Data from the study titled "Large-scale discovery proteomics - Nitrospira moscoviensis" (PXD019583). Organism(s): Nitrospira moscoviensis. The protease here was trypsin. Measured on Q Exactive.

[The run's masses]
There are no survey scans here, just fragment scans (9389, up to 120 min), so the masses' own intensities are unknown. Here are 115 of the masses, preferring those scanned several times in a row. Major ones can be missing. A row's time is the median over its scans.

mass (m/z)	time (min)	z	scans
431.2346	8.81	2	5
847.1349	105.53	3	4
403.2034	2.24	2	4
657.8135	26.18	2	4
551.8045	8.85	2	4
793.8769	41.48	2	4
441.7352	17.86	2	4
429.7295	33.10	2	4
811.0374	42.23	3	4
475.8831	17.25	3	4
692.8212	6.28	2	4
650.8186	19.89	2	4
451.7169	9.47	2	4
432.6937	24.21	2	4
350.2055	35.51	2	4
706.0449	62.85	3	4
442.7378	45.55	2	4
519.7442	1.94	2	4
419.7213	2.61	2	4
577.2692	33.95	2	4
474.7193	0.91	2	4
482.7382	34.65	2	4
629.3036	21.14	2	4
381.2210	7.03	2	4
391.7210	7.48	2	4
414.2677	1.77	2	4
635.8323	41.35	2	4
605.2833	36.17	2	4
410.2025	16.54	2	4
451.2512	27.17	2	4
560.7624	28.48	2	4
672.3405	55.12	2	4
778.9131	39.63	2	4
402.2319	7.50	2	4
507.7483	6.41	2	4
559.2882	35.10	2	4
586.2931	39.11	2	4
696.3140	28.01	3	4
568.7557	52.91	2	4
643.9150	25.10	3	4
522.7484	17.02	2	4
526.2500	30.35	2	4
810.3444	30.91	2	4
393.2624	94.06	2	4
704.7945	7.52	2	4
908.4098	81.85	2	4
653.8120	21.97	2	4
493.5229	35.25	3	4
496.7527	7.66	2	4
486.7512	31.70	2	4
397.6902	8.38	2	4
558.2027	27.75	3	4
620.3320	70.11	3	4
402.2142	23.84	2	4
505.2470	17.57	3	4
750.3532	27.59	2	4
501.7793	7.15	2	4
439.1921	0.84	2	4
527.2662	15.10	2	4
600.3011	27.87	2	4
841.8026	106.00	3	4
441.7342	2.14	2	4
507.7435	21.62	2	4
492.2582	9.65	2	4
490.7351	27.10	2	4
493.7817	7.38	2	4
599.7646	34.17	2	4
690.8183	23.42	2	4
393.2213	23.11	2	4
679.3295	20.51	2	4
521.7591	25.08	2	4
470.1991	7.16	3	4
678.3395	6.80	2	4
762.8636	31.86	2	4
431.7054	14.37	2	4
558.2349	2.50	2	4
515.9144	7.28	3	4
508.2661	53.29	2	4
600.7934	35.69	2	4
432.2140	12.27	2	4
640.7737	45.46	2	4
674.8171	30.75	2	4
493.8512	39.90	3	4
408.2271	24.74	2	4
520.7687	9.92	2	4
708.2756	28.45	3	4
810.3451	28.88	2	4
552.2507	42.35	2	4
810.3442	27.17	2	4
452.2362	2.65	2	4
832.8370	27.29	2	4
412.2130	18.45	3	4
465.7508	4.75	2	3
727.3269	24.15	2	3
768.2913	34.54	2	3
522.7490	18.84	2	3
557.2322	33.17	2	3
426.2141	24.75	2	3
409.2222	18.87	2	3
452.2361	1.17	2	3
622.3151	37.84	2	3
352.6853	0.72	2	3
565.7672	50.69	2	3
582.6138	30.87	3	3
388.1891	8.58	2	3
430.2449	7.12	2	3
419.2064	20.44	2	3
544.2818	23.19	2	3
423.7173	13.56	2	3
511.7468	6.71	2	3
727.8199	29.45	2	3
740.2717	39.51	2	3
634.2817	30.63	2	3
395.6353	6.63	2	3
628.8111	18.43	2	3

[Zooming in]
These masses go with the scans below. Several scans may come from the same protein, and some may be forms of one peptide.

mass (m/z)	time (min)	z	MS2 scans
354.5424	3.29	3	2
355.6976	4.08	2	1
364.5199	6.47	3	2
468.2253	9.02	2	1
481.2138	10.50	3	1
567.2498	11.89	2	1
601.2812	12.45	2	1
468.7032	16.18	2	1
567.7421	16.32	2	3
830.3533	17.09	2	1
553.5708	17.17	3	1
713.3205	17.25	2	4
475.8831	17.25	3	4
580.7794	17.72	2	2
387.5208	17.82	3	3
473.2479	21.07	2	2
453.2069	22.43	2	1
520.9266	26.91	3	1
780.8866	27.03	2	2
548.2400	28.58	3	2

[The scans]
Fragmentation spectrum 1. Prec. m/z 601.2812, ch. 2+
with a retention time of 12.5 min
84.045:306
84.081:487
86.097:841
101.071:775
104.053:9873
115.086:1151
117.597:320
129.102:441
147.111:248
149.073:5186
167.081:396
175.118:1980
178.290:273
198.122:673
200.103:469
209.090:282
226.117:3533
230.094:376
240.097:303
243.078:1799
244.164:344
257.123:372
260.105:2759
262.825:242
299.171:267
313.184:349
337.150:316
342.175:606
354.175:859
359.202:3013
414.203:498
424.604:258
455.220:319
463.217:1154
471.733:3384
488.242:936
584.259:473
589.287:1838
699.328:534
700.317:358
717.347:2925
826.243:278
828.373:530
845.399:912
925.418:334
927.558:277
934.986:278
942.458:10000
What each peak is: 84.045 = Imm-E-H2O; 101.071 = Imm-Q; 104.053 = Imm-M; 175.118 = y1; 198.122 = int. QP-CO; 226.117 = int. QP; 243.078 = b2-NH3; 257.123 = int. QQ; 260.105 = b2; 342.175 = y3-NH3; 354.175 = int. QPQ; 359.202 = y3; 414.203 = y7-H2O++; 455.220 = int. PQQT; 463.217 = y8-NH3++; 471.733 = y8++; 488.242 = y4; 584.259 = int. PQQTE; 589.287 = y5; 700.317 = y6-NH3; 717.347 = y6; 828.373 = y7-NH3; 845.399 = y7; 942.458 = y8
Suggested sequence: MQPQQTEPSR - 0.99
From: lipopolysaccharide heptosyltransferase II (gmhB, A0A0K2GGF9)

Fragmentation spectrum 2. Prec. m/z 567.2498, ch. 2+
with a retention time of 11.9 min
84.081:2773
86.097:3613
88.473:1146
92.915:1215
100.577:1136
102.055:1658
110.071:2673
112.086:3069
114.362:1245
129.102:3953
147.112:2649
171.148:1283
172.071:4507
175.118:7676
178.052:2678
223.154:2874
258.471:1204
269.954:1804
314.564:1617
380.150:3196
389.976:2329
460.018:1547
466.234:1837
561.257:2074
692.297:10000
What each peak is: 102.055 = Imm-E; 112.086 = Imm-R-NH3; 172.071 = b2; 175.118 = y1; 561.257 = y4; 692.297 = y5
Suggested sequence: GNNGVMQEER - 0.70; alternatively another sequence or form - 0.30
From: Uncharacterized protein (NITMOv2_1100, A0A0K2G985), if the peptide is right

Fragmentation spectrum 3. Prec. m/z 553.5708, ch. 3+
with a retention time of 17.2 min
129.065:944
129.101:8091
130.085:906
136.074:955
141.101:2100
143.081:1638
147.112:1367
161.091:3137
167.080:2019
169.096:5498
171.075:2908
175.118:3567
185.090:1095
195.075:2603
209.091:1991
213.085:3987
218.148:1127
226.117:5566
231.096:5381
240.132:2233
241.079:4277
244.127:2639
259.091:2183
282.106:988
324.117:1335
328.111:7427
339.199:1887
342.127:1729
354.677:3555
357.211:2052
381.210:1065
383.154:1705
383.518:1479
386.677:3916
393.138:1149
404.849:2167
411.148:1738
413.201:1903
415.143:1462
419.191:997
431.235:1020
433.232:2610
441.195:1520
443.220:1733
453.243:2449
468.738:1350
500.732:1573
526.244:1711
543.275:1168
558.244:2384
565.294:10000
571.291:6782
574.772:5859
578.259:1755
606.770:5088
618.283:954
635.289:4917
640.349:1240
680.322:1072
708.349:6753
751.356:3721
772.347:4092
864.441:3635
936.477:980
What each peak is: 175.118 = y1; 231.096 = a2; 241.079 = b2-H2O; 259.091 = b2; 328.111 = int. PDD; 342.127 = b3-H2O; 354.677 = y7-CH4SO++; 386.677 = y7++; 415.143 = int. SPDD; 431.235 = y4; 441.195 = int. PDDI; 443.220 = y8++; 500.732 = y9++; 526.244 = y10-CH4SO++; 558.244 = y10++; 571.291 = y6-CH4SO; 574.772 = y11-CH4SO++; 606.770 = y11++; 635.289 = y6; 708.349 = y7-CH4SO; 772.347 = y7
Suggested sequence: EETSPDDIHGM[Oxidation]NAAR - 0.99
From: Pyruvate, phosphate dikinase (ppdK, A0A0K2GF53)
Probably mixed in: DKLADPSYAK [z=2] - 147.112 = y1; 218.148 = y2; 244.127 = b2; 357.211 = b3; 381.210 = y3; 543.275 = b5; 565.294 = y5; 680.322 = y6; 751.356 = y7; 864.441 = y8

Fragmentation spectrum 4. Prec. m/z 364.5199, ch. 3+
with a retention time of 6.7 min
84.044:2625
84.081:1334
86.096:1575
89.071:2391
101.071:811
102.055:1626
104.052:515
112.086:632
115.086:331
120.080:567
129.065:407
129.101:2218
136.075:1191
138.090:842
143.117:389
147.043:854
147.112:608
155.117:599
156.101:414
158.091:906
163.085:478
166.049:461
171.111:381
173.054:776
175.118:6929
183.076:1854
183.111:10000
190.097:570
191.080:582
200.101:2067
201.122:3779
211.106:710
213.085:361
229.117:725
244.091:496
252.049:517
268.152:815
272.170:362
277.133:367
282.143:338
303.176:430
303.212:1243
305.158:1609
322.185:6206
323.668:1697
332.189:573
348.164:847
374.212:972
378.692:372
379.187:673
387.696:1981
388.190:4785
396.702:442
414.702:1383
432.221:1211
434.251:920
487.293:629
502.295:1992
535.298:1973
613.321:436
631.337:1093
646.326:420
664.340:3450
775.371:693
What each peak is: 84.044 = Imm-E-H2O; 84.081 = Imm-K-NH3; 101.071 = Imm-Q; 102.055 = a1; 104.052 = Imm-M; 112.086 = Imm-R-NH3; 158.091 = y1-NH3; 175.118 = y1; 201.122 = a2; 211.106 = b2-H2O; 229.117 = b2; 268.152 = y4++; 282.143 = b3-H2O; 303.212 = y2; 323.668 = y5-H2O++; 387.696 = y6-H2O++; 388.190 = y6-NH3++; 396.702 = y6++; 432.221 = y7++; 434.251 = y3; 535.298 = y4; 646.326 = y5-H2O; 664.340 = y5; 775.371 = y6-NH3
Suggested sequence: EVAQETMKR - 0.99
From: Pyruvate, phosphate dikinase (ppdK, A0A0K2GF53)

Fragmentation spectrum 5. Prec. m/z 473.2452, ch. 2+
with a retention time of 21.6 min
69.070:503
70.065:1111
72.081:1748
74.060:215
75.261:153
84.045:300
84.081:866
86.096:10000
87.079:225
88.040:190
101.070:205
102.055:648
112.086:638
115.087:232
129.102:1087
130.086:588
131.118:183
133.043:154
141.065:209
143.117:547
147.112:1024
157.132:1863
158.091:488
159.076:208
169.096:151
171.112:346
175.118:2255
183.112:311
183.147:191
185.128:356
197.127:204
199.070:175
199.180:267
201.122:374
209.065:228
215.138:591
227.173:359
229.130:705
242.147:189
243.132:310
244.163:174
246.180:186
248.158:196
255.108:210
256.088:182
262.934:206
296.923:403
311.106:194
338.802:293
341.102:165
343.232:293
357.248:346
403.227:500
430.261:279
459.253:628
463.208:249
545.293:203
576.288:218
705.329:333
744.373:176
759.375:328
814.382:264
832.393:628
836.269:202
What each peak is: 70.065 = Imm-P; 72.081 = Imm-V; 74.060 = Imm-T; 84.045 = Imm-E-H2O; 84.081 = Imm-K-NH3; 86.096 = Imm-L/I; 88.040 = Imm-D; 102.055 = Imm-E; 129.102 = y1-H2O; 130.086 = y1-NH3; 141.065 = int. GT-H2O; 143.117 = a2; 147.112 = y1; 159.076 = int. GT; 171.112 = b2; 197.127 = int. PV; 244.163 = a3; 246.180 = y2; 343.232 = y3; 430.261 = y4; 545.293 = y5; 814.382 = y8-H2O; 832.393 = y8
Suggested sequence: IGTEDSPVK - 0.99
From: MoaD/ThiS family protein (NITMOv2_1868, A0A0K2GBG1)

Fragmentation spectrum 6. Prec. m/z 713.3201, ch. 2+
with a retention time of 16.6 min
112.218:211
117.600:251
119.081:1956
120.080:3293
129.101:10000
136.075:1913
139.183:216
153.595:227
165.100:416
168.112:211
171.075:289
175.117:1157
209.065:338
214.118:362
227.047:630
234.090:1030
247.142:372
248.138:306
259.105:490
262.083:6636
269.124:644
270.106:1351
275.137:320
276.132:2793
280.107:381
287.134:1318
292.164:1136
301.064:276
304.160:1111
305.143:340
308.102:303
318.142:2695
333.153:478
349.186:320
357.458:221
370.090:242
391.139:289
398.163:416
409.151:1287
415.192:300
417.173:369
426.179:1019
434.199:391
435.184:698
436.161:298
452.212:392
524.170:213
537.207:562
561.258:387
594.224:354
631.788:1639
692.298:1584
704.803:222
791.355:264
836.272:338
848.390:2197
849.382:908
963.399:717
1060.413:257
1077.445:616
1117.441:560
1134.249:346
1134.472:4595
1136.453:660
What each peak is: 136.075 = Imm-Y; 175.117 = y1; 275.137 = b2-NH3; 287.134 = y2-NH3; 292.164 = b2; 304.160 = y2; 318.142 = b6++; 349.186 = b3; 415.192 = y3-H2O; 561.258 = y4; 631.788 = y11++; 692.298 = y5; 704.803 = parent-NH3++; 791.355 = y6; 848.390 = y7; 963.399 = y8; 1060.413 = y9-NH3; 1077.445 = y9; 1117.441 = y10-NH3; 1134.472 = y10
Suggested sequence: YKGNN[Deamidated]GVMQEER - 0.98
From: Uncharacterized protein (NITMOv2_1100, A0A0K2G985)

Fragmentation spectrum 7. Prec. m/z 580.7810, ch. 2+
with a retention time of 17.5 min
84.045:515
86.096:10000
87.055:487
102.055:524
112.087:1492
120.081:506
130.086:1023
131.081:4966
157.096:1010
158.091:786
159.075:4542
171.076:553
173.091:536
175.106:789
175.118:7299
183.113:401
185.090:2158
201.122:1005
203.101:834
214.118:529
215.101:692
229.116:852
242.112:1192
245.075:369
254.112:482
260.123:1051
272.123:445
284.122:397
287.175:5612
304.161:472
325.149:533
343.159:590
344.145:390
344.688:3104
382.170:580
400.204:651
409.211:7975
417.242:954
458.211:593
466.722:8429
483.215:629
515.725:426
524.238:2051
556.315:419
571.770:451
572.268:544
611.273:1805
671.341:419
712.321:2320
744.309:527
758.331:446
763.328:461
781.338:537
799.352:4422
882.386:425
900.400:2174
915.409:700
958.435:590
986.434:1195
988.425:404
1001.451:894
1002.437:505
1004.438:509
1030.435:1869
What each peak is: 84.045 = Imm-E-H2O; 86.096 = Imm-L/I; 102.055 = Imm-E; 112.087 = Imm-R-NH3; 158.091 = y1-NH3; 175.118 = y1; 201.122 = a2; 229.116 = b2; 245.075 = int. DE; 287.175 = y4++; 304.161 = y2; 344.145 = b3; 344.688 = y5++; 400.204 = y6-H2O++; 409.211 = y6++; 417.242 = y3; 458.211 = y7-NH3++; 466.722 = y7++; 515.725 = y8-NH3++; 524.238 = y8++; 556.315 = y4-NH3; 571.770 = parent-H2O++; 572.268 = parent-NH3++; 671.341 = y5-NH3; 744.309 = b6; 915.409 = y7-NH3; 958.435 = a8; 986.434 = b8; 1030.435 = y8-NH3
Suggested sequence: IDDEDRIER - 0.90
From: Uncharacterized protein (NITMOv2_1100, A0A0K2G985)
Probably mixed in: SATTSTSDFSR [z=2] - 159.075 = b2; 260.123 = b3; 611.273 = y5; 712.321 = y6; 799.352 = y7; 900.400 = y8; 1001.451 = y9

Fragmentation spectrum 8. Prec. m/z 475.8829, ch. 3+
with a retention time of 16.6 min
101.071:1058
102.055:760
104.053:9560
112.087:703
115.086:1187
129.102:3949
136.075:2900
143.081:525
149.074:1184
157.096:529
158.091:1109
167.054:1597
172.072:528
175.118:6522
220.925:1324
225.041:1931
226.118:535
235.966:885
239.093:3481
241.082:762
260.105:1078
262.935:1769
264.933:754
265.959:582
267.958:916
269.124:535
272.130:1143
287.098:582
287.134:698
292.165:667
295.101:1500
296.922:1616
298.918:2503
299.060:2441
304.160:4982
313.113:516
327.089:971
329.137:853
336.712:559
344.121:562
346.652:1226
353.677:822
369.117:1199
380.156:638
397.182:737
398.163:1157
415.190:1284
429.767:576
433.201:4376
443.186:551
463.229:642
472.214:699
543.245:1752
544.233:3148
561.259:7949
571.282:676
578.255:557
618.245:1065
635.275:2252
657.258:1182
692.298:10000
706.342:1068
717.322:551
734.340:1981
Same neutral mass as scan 6, at another charge and at about the same time. The peaks in common include scan 6's b2, y1, y2, y4 and y5.
What each peak is: 101.071 = Imm-Q; 102.055 = Imm-E; 104.053 = Imm-M; 112.087 = Imm-R-NH3; 129.102 = int. GV-CO; 136.075 = Imm-Y; 157.096 = int. GV; 158.091 = y1-NH3; 172.072 = int. GN; 175.118 = y1; 260.105 = int. MQ; 272.130 = y4-H2O++; 287.098 = int. GNN[Deamidated]; 287.134 = y2-NH3; 292.165 = b2; 304.160 = y2; 346.652 = y5++; 415.190 = y3-H2O; 433.201 = y3; 463.229 = b4; 543.245 = y4-H2O; 544.233 = y4-NH3; 561.259 = y4; 578.255 = b5; 618.245 = b6-NH3; 635.275 = b6; 692.298 = y5; 717.322 = b7-NH3; 734.340 = b7
Suggested sequence: YKGNN[Deamidated]GVMQEER - 0.90; alternatively YKGN[Deamidated]NGVMQEER - 0.05
The site of the modification is ambiguous.
From: Uncharacterized protein (NITMOv2_1100, A0A0K2G985)

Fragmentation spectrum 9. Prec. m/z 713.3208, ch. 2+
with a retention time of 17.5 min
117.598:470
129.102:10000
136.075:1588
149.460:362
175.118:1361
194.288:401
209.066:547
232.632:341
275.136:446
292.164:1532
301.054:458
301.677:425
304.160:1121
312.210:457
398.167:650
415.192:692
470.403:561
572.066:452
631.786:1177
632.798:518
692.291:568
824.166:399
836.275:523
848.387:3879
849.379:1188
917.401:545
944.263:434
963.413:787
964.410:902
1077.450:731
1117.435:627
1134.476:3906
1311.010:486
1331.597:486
Same neutral mass as scan 8, at another charge. Shared peaks include that scan's b2, y1, y2 and y5.
What each peak is: 136.075 = Imm-Y; 175.118 = y1; 275.136 = b2-NH3; 292.164 = b2; 304.160 = y2; 415.192 = y3-H2O; 631.786 = y11++; 692.291 = y5; 848.387 = y7; 963.413 = y8; 964.410 = y8 M+1; 1077.450 = y9; 1134.476 = y10
Suggested sequence: YKGNN[Deamidated]GVMQEER - 0.98
From: Uncharacterized protein (NITMOv2_1100, A0A0K2G985)

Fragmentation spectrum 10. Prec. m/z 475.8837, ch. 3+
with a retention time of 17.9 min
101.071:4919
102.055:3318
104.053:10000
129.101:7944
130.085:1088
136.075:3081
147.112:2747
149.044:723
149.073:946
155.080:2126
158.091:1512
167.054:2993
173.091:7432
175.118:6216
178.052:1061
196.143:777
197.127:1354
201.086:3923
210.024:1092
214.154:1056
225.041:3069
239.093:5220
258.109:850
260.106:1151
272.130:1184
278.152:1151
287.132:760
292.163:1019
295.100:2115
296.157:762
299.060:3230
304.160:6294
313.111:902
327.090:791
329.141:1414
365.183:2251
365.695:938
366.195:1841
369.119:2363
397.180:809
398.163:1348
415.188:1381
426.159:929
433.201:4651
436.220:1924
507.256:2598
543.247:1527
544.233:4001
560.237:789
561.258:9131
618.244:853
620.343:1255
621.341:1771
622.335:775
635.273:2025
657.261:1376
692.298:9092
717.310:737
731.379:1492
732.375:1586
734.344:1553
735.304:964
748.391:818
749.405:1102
Same neutral mass as scan 9, at another charge and at about the same time. The peaks in common include that scan's b2, y1, y2 and y5.
What each peak is: 101.071 = Imm-Q; 102.055 = Imm-E; 104.053 = Imm-M; 136.075 = Imm-Y; 158.091 = y1-NH3; 175.118 = y1; 260.106 = int. MQ; 272.130 = y4-H2O++; 287.132 = y2-NH3; 292.163 = b2; 304.160 = y2; 415.188 = y3-H2O; 433.201 = y3; 543.247 = y4-H2O; 544.233 = y4-NH3; 560.237 = b5-H2O; 561.258 = y4; 618.244 = b6-NH3; 635.273 = b6; 692.298 = y5; 717.310 = b7-NH3; 734.344 = b7
Suggested sequence: YKGNN[Deamidated]GVMQEER - 0.70; alternatively YKGN[Deamidated]NGVMQEER - 0.25
The site of the modification is ambiguous.
From: Uncharacterized protein (NITMOv2_1100, A0A0K2G985)

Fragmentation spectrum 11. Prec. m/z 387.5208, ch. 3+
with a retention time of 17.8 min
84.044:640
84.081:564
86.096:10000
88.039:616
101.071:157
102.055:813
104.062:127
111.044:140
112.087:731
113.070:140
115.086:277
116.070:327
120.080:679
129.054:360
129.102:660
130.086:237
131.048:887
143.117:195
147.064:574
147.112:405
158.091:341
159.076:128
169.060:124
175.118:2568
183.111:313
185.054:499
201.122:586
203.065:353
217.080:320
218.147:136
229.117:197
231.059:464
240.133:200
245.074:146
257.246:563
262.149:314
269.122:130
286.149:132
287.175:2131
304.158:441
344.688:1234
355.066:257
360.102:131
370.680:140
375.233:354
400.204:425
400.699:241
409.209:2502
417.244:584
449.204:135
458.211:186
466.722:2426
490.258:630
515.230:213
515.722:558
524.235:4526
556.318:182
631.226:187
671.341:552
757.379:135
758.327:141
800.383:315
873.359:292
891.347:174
Same neutral mass as scan 7, at another charge and at about the same time. Recurring here: that scan's y1, y2, y3, y4++, y5++, y6++, y7++ and y8++.
What each peak is: 84.044 = Imm-E-H2O; 86.096 = Imm-L/I; 88.039 = Imm-D; 102.055 = Imm-E; 112.087 = Imm-R-NH3; 158.091 = y1-NH3; 175.118 = y1; 201.122 = a2; 203.065 = int. DD-CO; 217.080 = int. DE-CO; 229.117 = b2; 231.059 = int. DD; 245.074 = int. DE; 286.149 = y2-H2O; 287.175 = y4++; 304.158 = y2; 344.688 = y5++; 360.102 = int. DDE; 400.204 = y6-H2O++; 400.699 = y6-NH3++; 409.209 = y6++; 417.244 = y3; 458.211 = y7-NH3++; 466.722 = y7++; 515.230 = y8-H2O++; 515.722 = y8-NH3++; 524.235 = y8++; 556.318 = y4-NH3; 671.341 = y5-NH3; 800.383 = y6-NH3
Suggested sequence: IDDEDRIER - 0.99
From: Uncharacterized protein (NITMOv2_1100, A0A0K2G985)

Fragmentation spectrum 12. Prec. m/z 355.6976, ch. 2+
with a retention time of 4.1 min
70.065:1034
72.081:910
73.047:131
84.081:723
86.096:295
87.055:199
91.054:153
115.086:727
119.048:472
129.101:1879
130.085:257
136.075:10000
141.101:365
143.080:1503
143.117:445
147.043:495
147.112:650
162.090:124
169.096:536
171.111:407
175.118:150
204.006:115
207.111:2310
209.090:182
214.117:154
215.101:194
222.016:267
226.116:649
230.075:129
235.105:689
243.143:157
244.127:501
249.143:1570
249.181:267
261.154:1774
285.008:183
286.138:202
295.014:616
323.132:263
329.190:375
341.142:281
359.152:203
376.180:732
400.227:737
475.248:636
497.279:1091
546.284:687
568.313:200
What each peak is: 70.065 = Imm-P; 115.086 = a2; 143.080 = b2; 175.118 = y1; 214.117 = b3; 226.116 = int. PAG; 249.143 = y5++; 329.190 = y3; 400.227 = y4; 497.279 = y5; 568.313 = y6
Suggested sequence: AAAPAGPR - 0.99
From: BNR repeat protein (NITMOv2_0429, A0A0K2G7F3)

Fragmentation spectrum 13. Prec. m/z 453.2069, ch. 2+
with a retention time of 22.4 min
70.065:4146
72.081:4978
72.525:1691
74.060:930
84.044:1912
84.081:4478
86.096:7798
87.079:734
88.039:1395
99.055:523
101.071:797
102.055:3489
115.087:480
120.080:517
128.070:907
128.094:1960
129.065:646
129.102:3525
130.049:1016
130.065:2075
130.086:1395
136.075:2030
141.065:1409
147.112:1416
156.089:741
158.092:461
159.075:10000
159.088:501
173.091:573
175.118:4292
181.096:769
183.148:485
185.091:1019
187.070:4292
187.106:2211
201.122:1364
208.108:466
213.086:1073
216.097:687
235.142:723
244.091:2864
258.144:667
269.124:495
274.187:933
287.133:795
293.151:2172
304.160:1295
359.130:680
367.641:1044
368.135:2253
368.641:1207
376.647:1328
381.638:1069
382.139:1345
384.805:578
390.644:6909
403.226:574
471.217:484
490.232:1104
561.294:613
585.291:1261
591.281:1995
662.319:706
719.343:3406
What each peak is: 74.060 = Imm-T; 84.044 = Imm-E-H2O; 88.039 = a1; 102.055 = Imm-E; 158.092 = y1-NH3; 159.075 = a2; 159.088 = Imm-W; 175.118 = y1; 187.070 = b2; 216.097 = a3; 244.091 = b3; 287.133 = y2-NH3; 304.160 = y2; 490.232 = y3; 591.281 = y4; 662.319 = y5; 719.343 = y6
Suggested sequence: DAGATWER - 0.99
From: BNR repeat protein (NITMOv2_0429, A0A0K2G7F3)

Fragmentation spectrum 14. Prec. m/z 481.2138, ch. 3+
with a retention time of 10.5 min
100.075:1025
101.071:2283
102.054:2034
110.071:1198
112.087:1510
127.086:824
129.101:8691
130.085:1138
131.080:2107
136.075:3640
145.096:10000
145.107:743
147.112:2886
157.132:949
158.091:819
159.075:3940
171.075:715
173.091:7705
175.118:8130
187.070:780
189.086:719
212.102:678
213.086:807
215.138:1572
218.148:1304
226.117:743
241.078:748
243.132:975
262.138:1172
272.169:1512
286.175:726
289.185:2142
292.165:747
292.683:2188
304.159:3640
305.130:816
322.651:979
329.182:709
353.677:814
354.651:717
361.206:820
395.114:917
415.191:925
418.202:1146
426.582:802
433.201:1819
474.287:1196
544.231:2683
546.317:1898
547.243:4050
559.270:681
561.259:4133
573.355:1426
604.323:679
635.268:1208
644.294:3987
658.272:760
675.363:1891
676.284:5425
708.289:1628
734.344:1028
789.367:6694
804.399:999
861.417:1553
Relative to scan 9, this peptide measures about 15.99 Da heavier. The peaks in common include that scan's b2, y1 and y2. Moved by the same mass: scan 9's y5 to 708.289.
What each peak is: 101.071 = Imm-Q; 102.054 = Imm-E; 112.087 = Imm-R-NH3; 136.075 = Imm-Y; 158.091 = y1-NH3; 175.118 = y1; 292.165 = b2; 304.159 = y2; 322.651 = y5-CH4SO++; 354.651 = y5++; 415.191 = y3-H2O; 433.201 = y3; 544.231 = y4-NH3; 561.259 = y4; 635.268 = b6; 644.294 = y5-CH4SO; 708.289 = y5; 734.344 = b7
Suggested sequence: YKGNN[Deamidated]GVM[Oxidation]QEER - 0.80; alternatively YKGN[Deamidated]NGVM[Oxidation]QEER - 0.15
The site of the modification is ambiguous.
From: Uncharacterized protein (NITMOv2_1100, A0A0K2G985)

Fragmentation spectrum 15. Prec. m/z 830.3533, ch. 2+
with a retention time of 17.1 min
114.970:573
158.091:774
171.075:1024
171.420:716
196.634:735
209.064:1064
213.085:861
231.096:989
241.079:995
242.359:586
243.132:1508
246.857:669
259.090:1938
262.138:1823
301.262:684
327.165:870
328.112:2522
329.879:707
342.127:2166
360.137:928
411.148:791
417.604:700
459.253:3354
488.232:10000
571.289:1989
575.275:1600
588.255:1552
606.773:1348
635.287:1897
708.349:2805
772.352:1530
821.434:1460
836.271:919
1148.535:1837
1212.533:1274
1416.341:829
What each peak is: 158.091 = y1-NH3; 231.096 = a2; 241.079 = b2-H2O; 259.090 = b2; 328.112 = int. PDD; 342.127 = b3-H2O; 360.137 = b3; 571.289 = y6-CH4SO; 606.773 = y11++; 635.287 = y6; 708.349 = y7-CH4SO; 772.352 = y7; 821.434 = y8-CH4SO; 1148.535 = y11-CH4SO; 1212.533 = y11
Suggested sequence: EETSPDDIHGM[Oxidation]NAAR with an M+1 precursor - 0.90
From: Pyruvate, phosphate dikinase (ppdK, A0A0K2GF53)

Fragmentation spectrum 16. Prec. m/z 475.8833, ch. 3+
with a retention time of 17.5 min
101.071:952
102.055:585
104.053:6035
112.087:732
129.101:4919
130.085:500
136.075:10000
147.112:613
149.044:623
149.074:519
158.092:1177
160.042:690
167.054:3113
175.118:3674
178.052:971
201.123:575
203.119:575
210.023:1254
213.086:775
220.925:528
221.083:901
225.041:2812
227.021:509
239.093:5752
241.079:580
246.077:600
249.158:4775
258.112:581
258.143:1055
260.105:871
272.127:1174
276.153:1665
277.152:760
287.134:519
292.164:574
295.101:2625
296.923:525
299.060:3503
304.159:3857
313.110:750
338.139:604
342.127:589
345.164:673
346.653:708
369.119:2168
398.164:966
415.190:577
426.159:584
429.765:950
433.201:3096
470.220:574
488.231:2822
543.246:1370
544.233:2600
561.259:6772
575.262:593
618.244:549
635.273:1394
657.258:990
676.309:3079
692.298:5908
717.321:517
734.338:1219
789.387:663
Same neutral mass as scan 9, at another charge and at about the same time. Shared peaks include scan 9's b2, y1, y2 and y5.
What each peak is: 101.071 = Imm-Q; 102.055 = Imm-E; 104.053 = Imm-M; 112.087 = Imm-R-NH3; 136.075 = Imm-Y; 158.092 = y1-NH3; 175.118 = y1; 260.105 = int. MQ; 272.127 = y4-H2O++; 287.134 = y2-NH3; 292.164 = b2; 304.159 = y2; 338.139 = y5-NH3++; 346.653 = y5++; 415.190 = y3-H2O; 433.201 = y3; 543.246 = y4-H2O; 544.233 = y4-NH3; 561.259 = y4; 618.244 = b6-NH3; 635.273 = b6; 692.298 = y5; 717.321 = b7-NH3; 734.338 = b7
Suggested sequence: YKGNN[Deamidated]GVMQEER - 0.75; alternatively YKGN[Deamidated]NGVMQEER - 0.25
The site of the modification is ambiguous.
From: Uncharacterized protein (NITMOv2_1100, A0A0K2G985)

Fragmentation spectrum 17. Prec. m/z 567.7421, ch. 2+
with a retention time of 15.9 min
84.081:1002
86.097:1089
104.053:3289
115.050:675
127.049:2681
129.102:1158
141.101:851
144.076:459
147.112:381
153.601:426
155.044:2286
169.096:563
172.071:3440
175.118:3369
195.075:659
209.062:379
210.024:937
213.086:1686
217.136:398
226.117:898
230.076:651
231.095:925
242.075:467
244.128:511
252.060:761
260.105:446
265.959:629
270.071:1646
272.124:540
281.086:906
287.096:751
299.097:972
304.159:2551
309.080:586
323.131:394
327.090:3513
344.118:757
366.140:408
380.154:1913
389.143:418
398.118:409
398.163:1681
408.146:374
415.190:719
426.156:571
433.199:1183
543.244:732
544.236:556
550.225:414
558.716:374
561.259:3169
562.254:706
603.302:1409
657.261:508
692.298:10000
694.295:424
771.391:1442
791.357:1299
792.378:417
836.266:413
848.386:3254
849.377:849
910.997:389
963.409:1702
Against scan 6, this peptide measures about 291.16 Da lighter. Recurring here: that scan's y1, y2, y4, y5, y6, y7 and y8.
What each peak is: 104.053 = Imm-M; 144.076 = a2; 155.044 = b2-NH3; 172.071 = b2; 175.118 = y1; 230.076 = int. NN[Deamidated]; 260.105 = int. MQ; 270.071 = b3-NH3; 272.124 = int. N[Deamidated]GV; 287.096 = b3; 304.159 = y2; 327.090 = b4-NH3; 344.118 = b4; 415.190 = y3-H2O; 426.156 = b5-NH3; 433.199 = y3; 543.244 = y4-H2O; 544.236 = y4-NH3; 561.259 = y4; 692.298 = y5; 791.357 = y6; 848.386 = y7; 963.409 = y8
Suggested sequence: GNN[Deamidated]GVMQEER - 0.99
From: Uncharacterized protein (NITMOv2_1100, A0A0K2G985)

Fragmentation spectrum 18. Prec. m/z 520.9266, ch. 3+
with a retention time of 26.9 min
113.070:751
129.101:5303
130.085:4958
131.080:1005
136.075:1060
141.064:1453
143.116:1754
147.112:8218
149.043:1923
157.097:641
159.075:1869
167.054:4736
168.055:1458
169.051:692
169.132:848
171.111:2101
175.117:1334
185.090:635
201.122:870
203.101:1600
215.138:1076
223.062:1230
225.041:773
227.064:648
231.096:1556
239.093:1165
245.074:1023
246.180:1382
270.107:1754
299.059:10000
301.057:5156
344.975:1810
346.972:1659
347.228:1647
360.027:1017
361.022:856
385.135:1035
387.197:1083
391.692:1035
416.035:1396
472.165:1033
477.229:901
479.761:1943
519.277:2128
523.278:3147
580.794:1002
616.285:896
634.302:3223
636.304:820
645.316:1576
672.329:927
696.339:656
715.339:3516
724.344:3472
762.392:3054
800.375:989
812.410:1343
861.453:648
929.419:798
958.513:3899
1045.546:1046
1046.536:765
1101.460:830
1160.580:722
Against scan 5, the neutral mass is about 615.28 Da heavier. Recurring here: that scan's b2, y1 and y2. Moved by the same mass: that scan's y3 to 958.513 (y9 here), y4 to 1045.546 (y10 here), y5 to 1160.580 (y11 here).
What each peak is: 129.101 = y1-H2O; 130.085 = y1-NH3; 131.080 = int. GT-CO; 141.064 = int. GT-H2O; 143.116 = a2; 147.112 = y1; 157.097 = int. SP-CO; 159.075 = int. GT; 171.111 = b2; 185.090 = int. SP; 201.122 = int. TV; 203.101 = int. TE-CO; 227.064 = int. ED-H2O; 231.096 = int. TE; 245.074 = int. ED; 246.180 = y2; 347.228 = y3; 479.761 = y9++; 519.277 = y5; 523.278 = y10++; 580.794 = y11++; 616.285 = y6-H2O; 634.302 = y6; 636.304 = y12-H2O++; 645.316 = y12++; 715.339 = y14-H2O++; 724.344 = y14++; 762.392 = y7; 861.453 = y8; 958.513 = y9; 1045.546 = y10; 1160.580 = y11
Suggested sequence: IGTEDSPVKDGDTVK - 0.99
From: MoaD/ThiS family protein (NITMOv2_1868, A0A0K2GBG1)

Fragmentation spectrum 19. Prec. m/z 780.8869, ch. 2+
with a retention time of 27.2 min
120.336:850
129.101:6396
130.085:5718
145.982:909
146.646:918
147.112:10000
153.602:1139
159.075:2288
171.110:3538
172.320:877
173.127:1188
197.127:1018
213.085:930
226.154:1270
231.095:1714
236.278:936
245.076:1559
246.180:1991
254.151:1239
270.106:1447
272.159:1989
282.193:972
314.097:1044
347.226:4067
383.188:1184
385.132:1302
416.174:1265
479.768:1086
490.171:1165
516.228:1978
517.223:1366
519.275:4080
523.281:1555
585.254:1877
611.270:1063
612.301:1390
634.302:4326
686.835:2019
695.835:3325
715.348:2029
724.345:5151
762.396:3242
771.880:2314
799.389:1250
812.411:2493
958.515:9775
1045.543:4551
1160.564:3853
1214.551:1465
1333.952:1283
Same neutral mass as scan 18, at another charge and at about the same time. The peaks in common include that scan's y5, y6, y7, y9, y10, y10++, y11 and y14++.
What each peak is: 129.101 = y1-H2O; 130.085 = y1-NH3; 147.112 = y1; 159.075 = int. GT; 171.110 = b2; 197.127 = int. PV; 213.085 = int. TE-H2O; 231.095 = int. TE; 245.076 = int. ED; 246.180 = y2; 254.151 = b3-H2O; 272.159 = b3; 347.226 = y3; 383.188 = b4-H2O; 416.174 = int. KDGD; 516.228 = b5; 519.275 = y5; 523.281 = y10++; 585.254 = b6-H2O; 634.302 = y6; 686.835 = y13-H2O++; 695.835 = y13++; 715.348 = y14-H2O++; 724.345 = y14++; 762.396 = y7; 771.880 = parent-H2O++; 958.515 = y9; 1045.543 = y10; 1160.564 = y11; 1214.551 = b12
Suggested sequence: IGTEDSPVKDGDTVK - 0.99
From: MoaD/ThiS family protein (NITMOv2_1868, A0A0K2GBG1)

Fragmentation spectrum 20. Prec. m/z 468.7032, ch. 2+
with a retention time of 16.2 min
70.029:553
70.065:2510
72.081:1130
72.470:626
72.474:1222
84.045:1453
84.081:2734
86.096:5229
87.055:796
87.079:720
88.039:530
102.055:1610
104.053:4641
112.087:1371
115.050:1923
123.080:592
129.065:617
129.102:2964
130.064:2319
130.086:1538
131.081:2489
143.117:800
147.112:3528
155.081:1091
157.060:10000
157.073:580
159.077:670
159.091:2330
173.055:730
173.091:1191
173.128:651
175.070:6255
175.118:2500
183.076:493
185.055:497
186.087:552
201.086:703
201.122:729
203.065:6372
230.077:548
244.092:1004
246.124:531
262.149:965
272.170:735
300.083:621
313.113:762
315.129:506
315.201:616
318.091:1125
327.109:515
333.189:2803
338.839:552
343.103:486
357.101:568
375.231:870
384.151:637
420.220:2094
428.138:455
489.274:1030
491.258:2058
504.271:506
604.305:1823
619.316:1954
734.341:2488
What each peak is: 84.081 = Imm-K-NH3; 88.039 = Imm-D; 129.102 = y1-H2O; 130.086 = y1-NH3; 147.112 = y1; 159.091 = Imm-W; 175.070 = a2; 185.055 = b2-H2O; 203.065 = b2; 244.092 = int. DGA; 300.083 = b3-H2O; 315.129 = int. DGAA; 318.091 = b3; 333.189 = y2; 357.101 = b4-H2O; 420.220 = y3; 428.138 = b5-H2O; 491.258 = y4; 619.316 = y6; 734.341 = y7
Suggested sequence: SDDGAASWK - 0.99
From: BNR repeat protein (NITMOv2_0429, A0A0K2G7F3)

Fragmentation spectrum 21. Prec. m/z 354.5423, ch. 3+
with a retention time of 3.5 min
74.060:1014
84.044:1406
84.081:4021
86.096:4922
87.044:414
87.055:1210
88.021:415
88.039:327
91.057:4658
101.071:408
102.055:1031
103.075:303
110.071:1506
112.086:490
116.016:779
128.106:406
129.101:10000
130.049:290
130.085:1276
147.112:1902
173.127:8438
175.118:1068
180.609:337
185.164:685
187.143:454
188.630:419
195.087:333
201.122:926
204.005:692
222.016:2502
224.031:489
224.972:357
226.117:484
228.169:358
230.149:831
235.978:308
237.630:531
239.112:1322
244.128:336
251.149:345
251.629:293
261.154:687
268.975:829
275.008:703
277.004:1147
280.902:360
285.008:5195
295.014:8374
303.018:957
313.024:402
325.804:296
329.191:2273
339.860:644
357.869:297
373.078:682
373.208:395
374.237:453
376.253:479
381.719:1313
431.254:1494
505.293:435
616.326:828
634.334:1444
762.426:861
What each peak is: 74.060 = y1++; 84.044 = Imm-E-H2O; 84.081 = Imm-K-NH3; 86.096 = Imm-L/I; 102.055 = Imm-E; 129.101 = y1-H2O; 130.085 = y1-NH3; 147.112 = y1; 173.127 = a2; 188.630 = y3++; 201.122 = b2; 373.208 = y6-NH3++; 376.253 = y3; 381.719 = y6++; 431.254 = y7++; 505.293 = y4; 616.326 = y5-H2O; 634.334 = y5; 762.426 = y6
Suggested sequence: SLVKEETKK - 0.99
From: Pyruvate, phosphate dikinase (ppdK, A0A0K2GF53)

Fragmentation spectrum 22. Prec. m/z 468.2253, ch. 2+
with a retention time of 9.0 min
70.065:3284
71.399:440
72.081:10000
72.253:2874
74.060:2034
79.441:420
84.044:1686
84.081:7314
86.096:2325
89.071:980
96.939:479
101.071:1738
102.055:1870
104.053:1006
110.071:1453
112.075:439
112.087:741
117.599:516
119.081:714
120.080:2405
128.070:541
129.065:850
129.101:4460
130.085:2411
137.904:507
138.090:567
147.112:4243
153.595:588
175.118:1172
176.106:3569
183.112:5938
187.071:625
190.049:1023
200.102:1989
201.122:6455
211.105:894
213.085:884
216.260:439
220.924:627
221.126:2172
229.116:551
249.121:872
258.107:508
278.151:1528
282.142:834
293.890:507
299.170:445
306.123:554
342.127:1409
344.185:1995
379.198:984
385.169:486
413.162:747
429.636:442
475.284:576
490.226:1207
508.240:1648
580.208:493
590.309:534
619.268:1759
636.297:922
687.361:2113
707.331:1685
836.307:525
Compared with scan 4, the neutral mass is about 156.10 Da lighter. The peaks in common include scan 4's b2. Moved by the same mass: scan 4's y2 to 147.112 (y1 here), y3 to 278.151 (y2 here), y4 to 379.198 (y3 here), y5 to 508.240 (y4 here).
What each peak is: 72.081 = Imm-V; 74.060 = Imm-T; 84.044 = Imm-E-H2O; 84.081 = Imm-K-NH3; 101.071 = Imm-Q; 102.055 = a1; 104.053 = Imm-M; 129.101 = y1-H2O; 130.085 = y1-NH3; 147.112 = y1; 201.122 = a2; 211.105 = b2-H2O; 229.116 = b2; 278.151 = y2; 282.142 = b3-H2O; 299.170 = int. VAQ; 379.198 = y3; 490.226 = y4-H2O; 508.240 = y4; 619.268 = y5-NH3; 636.297 = y5; 707.331 = y6
Suggested sequence: EVAQETMK - 0.99
From: Pyruvate, phosphate dikinase (ppdK, A0A0K2GF53)

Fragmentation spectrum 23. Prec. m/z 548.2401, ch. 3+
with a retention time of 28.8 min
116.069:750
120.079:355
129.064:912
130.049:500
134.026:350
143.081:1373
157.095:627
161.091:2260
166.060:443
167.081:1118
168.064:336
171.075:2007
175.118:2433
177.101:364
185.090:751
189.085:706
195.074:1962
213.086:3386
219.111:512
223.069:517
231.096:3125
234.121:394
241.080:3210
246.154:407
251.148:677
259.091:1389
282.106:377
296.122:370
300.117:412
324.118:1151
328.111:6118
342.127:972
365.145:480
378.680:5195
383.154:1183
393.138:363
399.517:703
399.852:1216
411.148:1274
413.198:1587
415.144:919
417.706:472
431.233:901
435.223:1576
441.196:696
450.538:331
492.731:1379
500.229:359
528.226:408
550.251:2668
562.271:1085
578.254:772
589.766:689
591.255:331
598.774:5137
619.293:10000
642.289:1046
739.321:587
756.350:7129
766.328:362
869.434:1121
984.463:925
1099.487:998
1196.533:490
Relative to scan 3, the neutral mass is about 15.99 Da lighter. Shared peaks include that scan's b2, y1 and y4. Moved by the same mass, divided by the ion's charge: scan 3's y6 to 619.293, y7 to 756.350, y7++ to 378.680, y8++ to 435.223, y9++ to 492.731.
What each peak is: 143.081 = int. AA; 157.095 = int. SP-CO; 161.091 = int. TS-CO; 167.081 = int. SP-H2O; 171.075 = int. TS-H2O; 175.118 = y1; 185.090 = int. SP; 189.085 = int. TS; 213.086 = int. PD; 231.096 = a2; 241.080 = b2-H2O; 246.154 = y2; 251.148 = int. IH; 259.091 = b2; 282.106 = int. SPD-H2O; 300.117 = int. SPD; 328.111 = int. PDD; 342.127 = b3-H2O; 378.680 = y7++; 415.144 = int. SPDD; 431.233 = y4; 435.223 = y8++; 441.196 = int. PDDI; 492.731 = y9++; 550.251 = y10++; 562.271 = y5; 578.254 = int. PDDIH; 589.766 = y11-H2O++; 598.774 = y11++; 619.293 = y6; 642.289 = y12++; 739.321 = y7-NH3; 756.350 = y7; 869.434 = y8; 984.463 = y9; 1099.487 = y10; 1196.533 = y11
Suggested sequence: EETSPDDIHGMNAAR - 0.99
From: Pyruvate, phosphate dikinase (ppdK, A0A0K2GF53)

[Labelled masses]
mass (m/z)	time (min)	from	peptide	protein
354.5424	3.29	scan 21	SLVKEETKK	ppdK
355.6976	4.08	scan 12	AAAPAGPR	BNR repeat protein (A0A0K2G7F3)
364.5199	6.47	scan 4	EVAQETMKR	ppdK
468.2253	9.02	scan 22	EVAQETMK	ppdK
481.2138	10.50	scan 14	YKGNN[Deamidated]GVM[Oxidation]QEER (site uncertain)	Uncharacterized protein (A0A0K2G985)
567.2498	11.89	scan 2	GNNGVMQEER (uncertain)	Uncharacterized protein (A0A0K2G985), if the peptide is right
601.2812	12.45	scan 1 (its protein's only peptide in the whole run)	MQPQQTEPSR	gmhB (rests on one peptide)
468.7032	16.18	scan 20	SDDGAASWK	BNR repeat protein (A0A0K2G7F3)
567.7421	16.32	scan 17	GNN[Deamidated]GVMQEER	Uncharacterized protein (A0A0K2G985)
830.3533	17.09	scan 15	EETSPDDIHGM[Oxidation]NAAR with an M+1 precursor	ppdK
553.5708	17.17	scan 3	EETSPDDIHGM[Oxidation]NAAR	ppdK
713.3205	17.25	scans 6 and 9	YKGNN[Deamidated]GVMQEER	Uncharacterized protein (A0A0K2G985)
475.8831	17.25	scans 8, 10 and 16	YKGNN[Deamidated]GVMQEER (site uncertain)	Uncharacterized protein (A0A0K2G985)
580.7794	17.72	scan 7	IDDEDRIER	Uncharacterized protein (A0A0K2G985)
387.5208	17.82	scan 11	IDDEDRIER	Uncharacterized protein (A0A0K2G985)
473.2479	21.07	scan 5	IGTEDSPVK	MoaD/ThiS family protein (A0A0K2GBG1)
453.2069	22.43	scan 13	DAGATWER	BNR repeat protein (A0A0K2G7F3)
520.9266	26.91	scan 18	IGTEDSPVKDGDTVK	MoaD/ThiS family protein (A0A0K2GBG1)
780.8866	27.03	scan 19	IGTEDSPVKDGDTVK	MoaD/ThiS family protein (A0A0K2GBG1)
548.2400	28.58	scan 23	EETSPDDIHGMNAAR	ppdK

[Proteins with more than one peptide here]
- Scans 3, 4, 15, 21, 22 and 23: 4 peptides of Pyruvate, phosphate dikinase (ppdK, A0A0K2GF53). These scans cover residues 190-198, 433-447 and 748-756 of its 935 residues.
- Scans 5, 18 and 19: 2 peptides of MoaD/ThiS family protein (NITMOv2_1868, A0A0K2GBG1). These scans cover residues 61-75 of its 92 residues.
- Scans 6, 7, 8, 9, 10, 11, 14, 16 and 17: 3 peptides of Uncharacterized protein (NITMOv2_1100, A0A0K2G985). These scans cover residues 8-28 of its 58 residues. Scan 2 may belong here too.
- Scans 12, 13 and 20: 3 peptides of BNR repeat protein (NITMOv2_0429, A0A0K2G7F3). These scans cover residues 62-69, 192-200 and 345-352 of its 352 residues.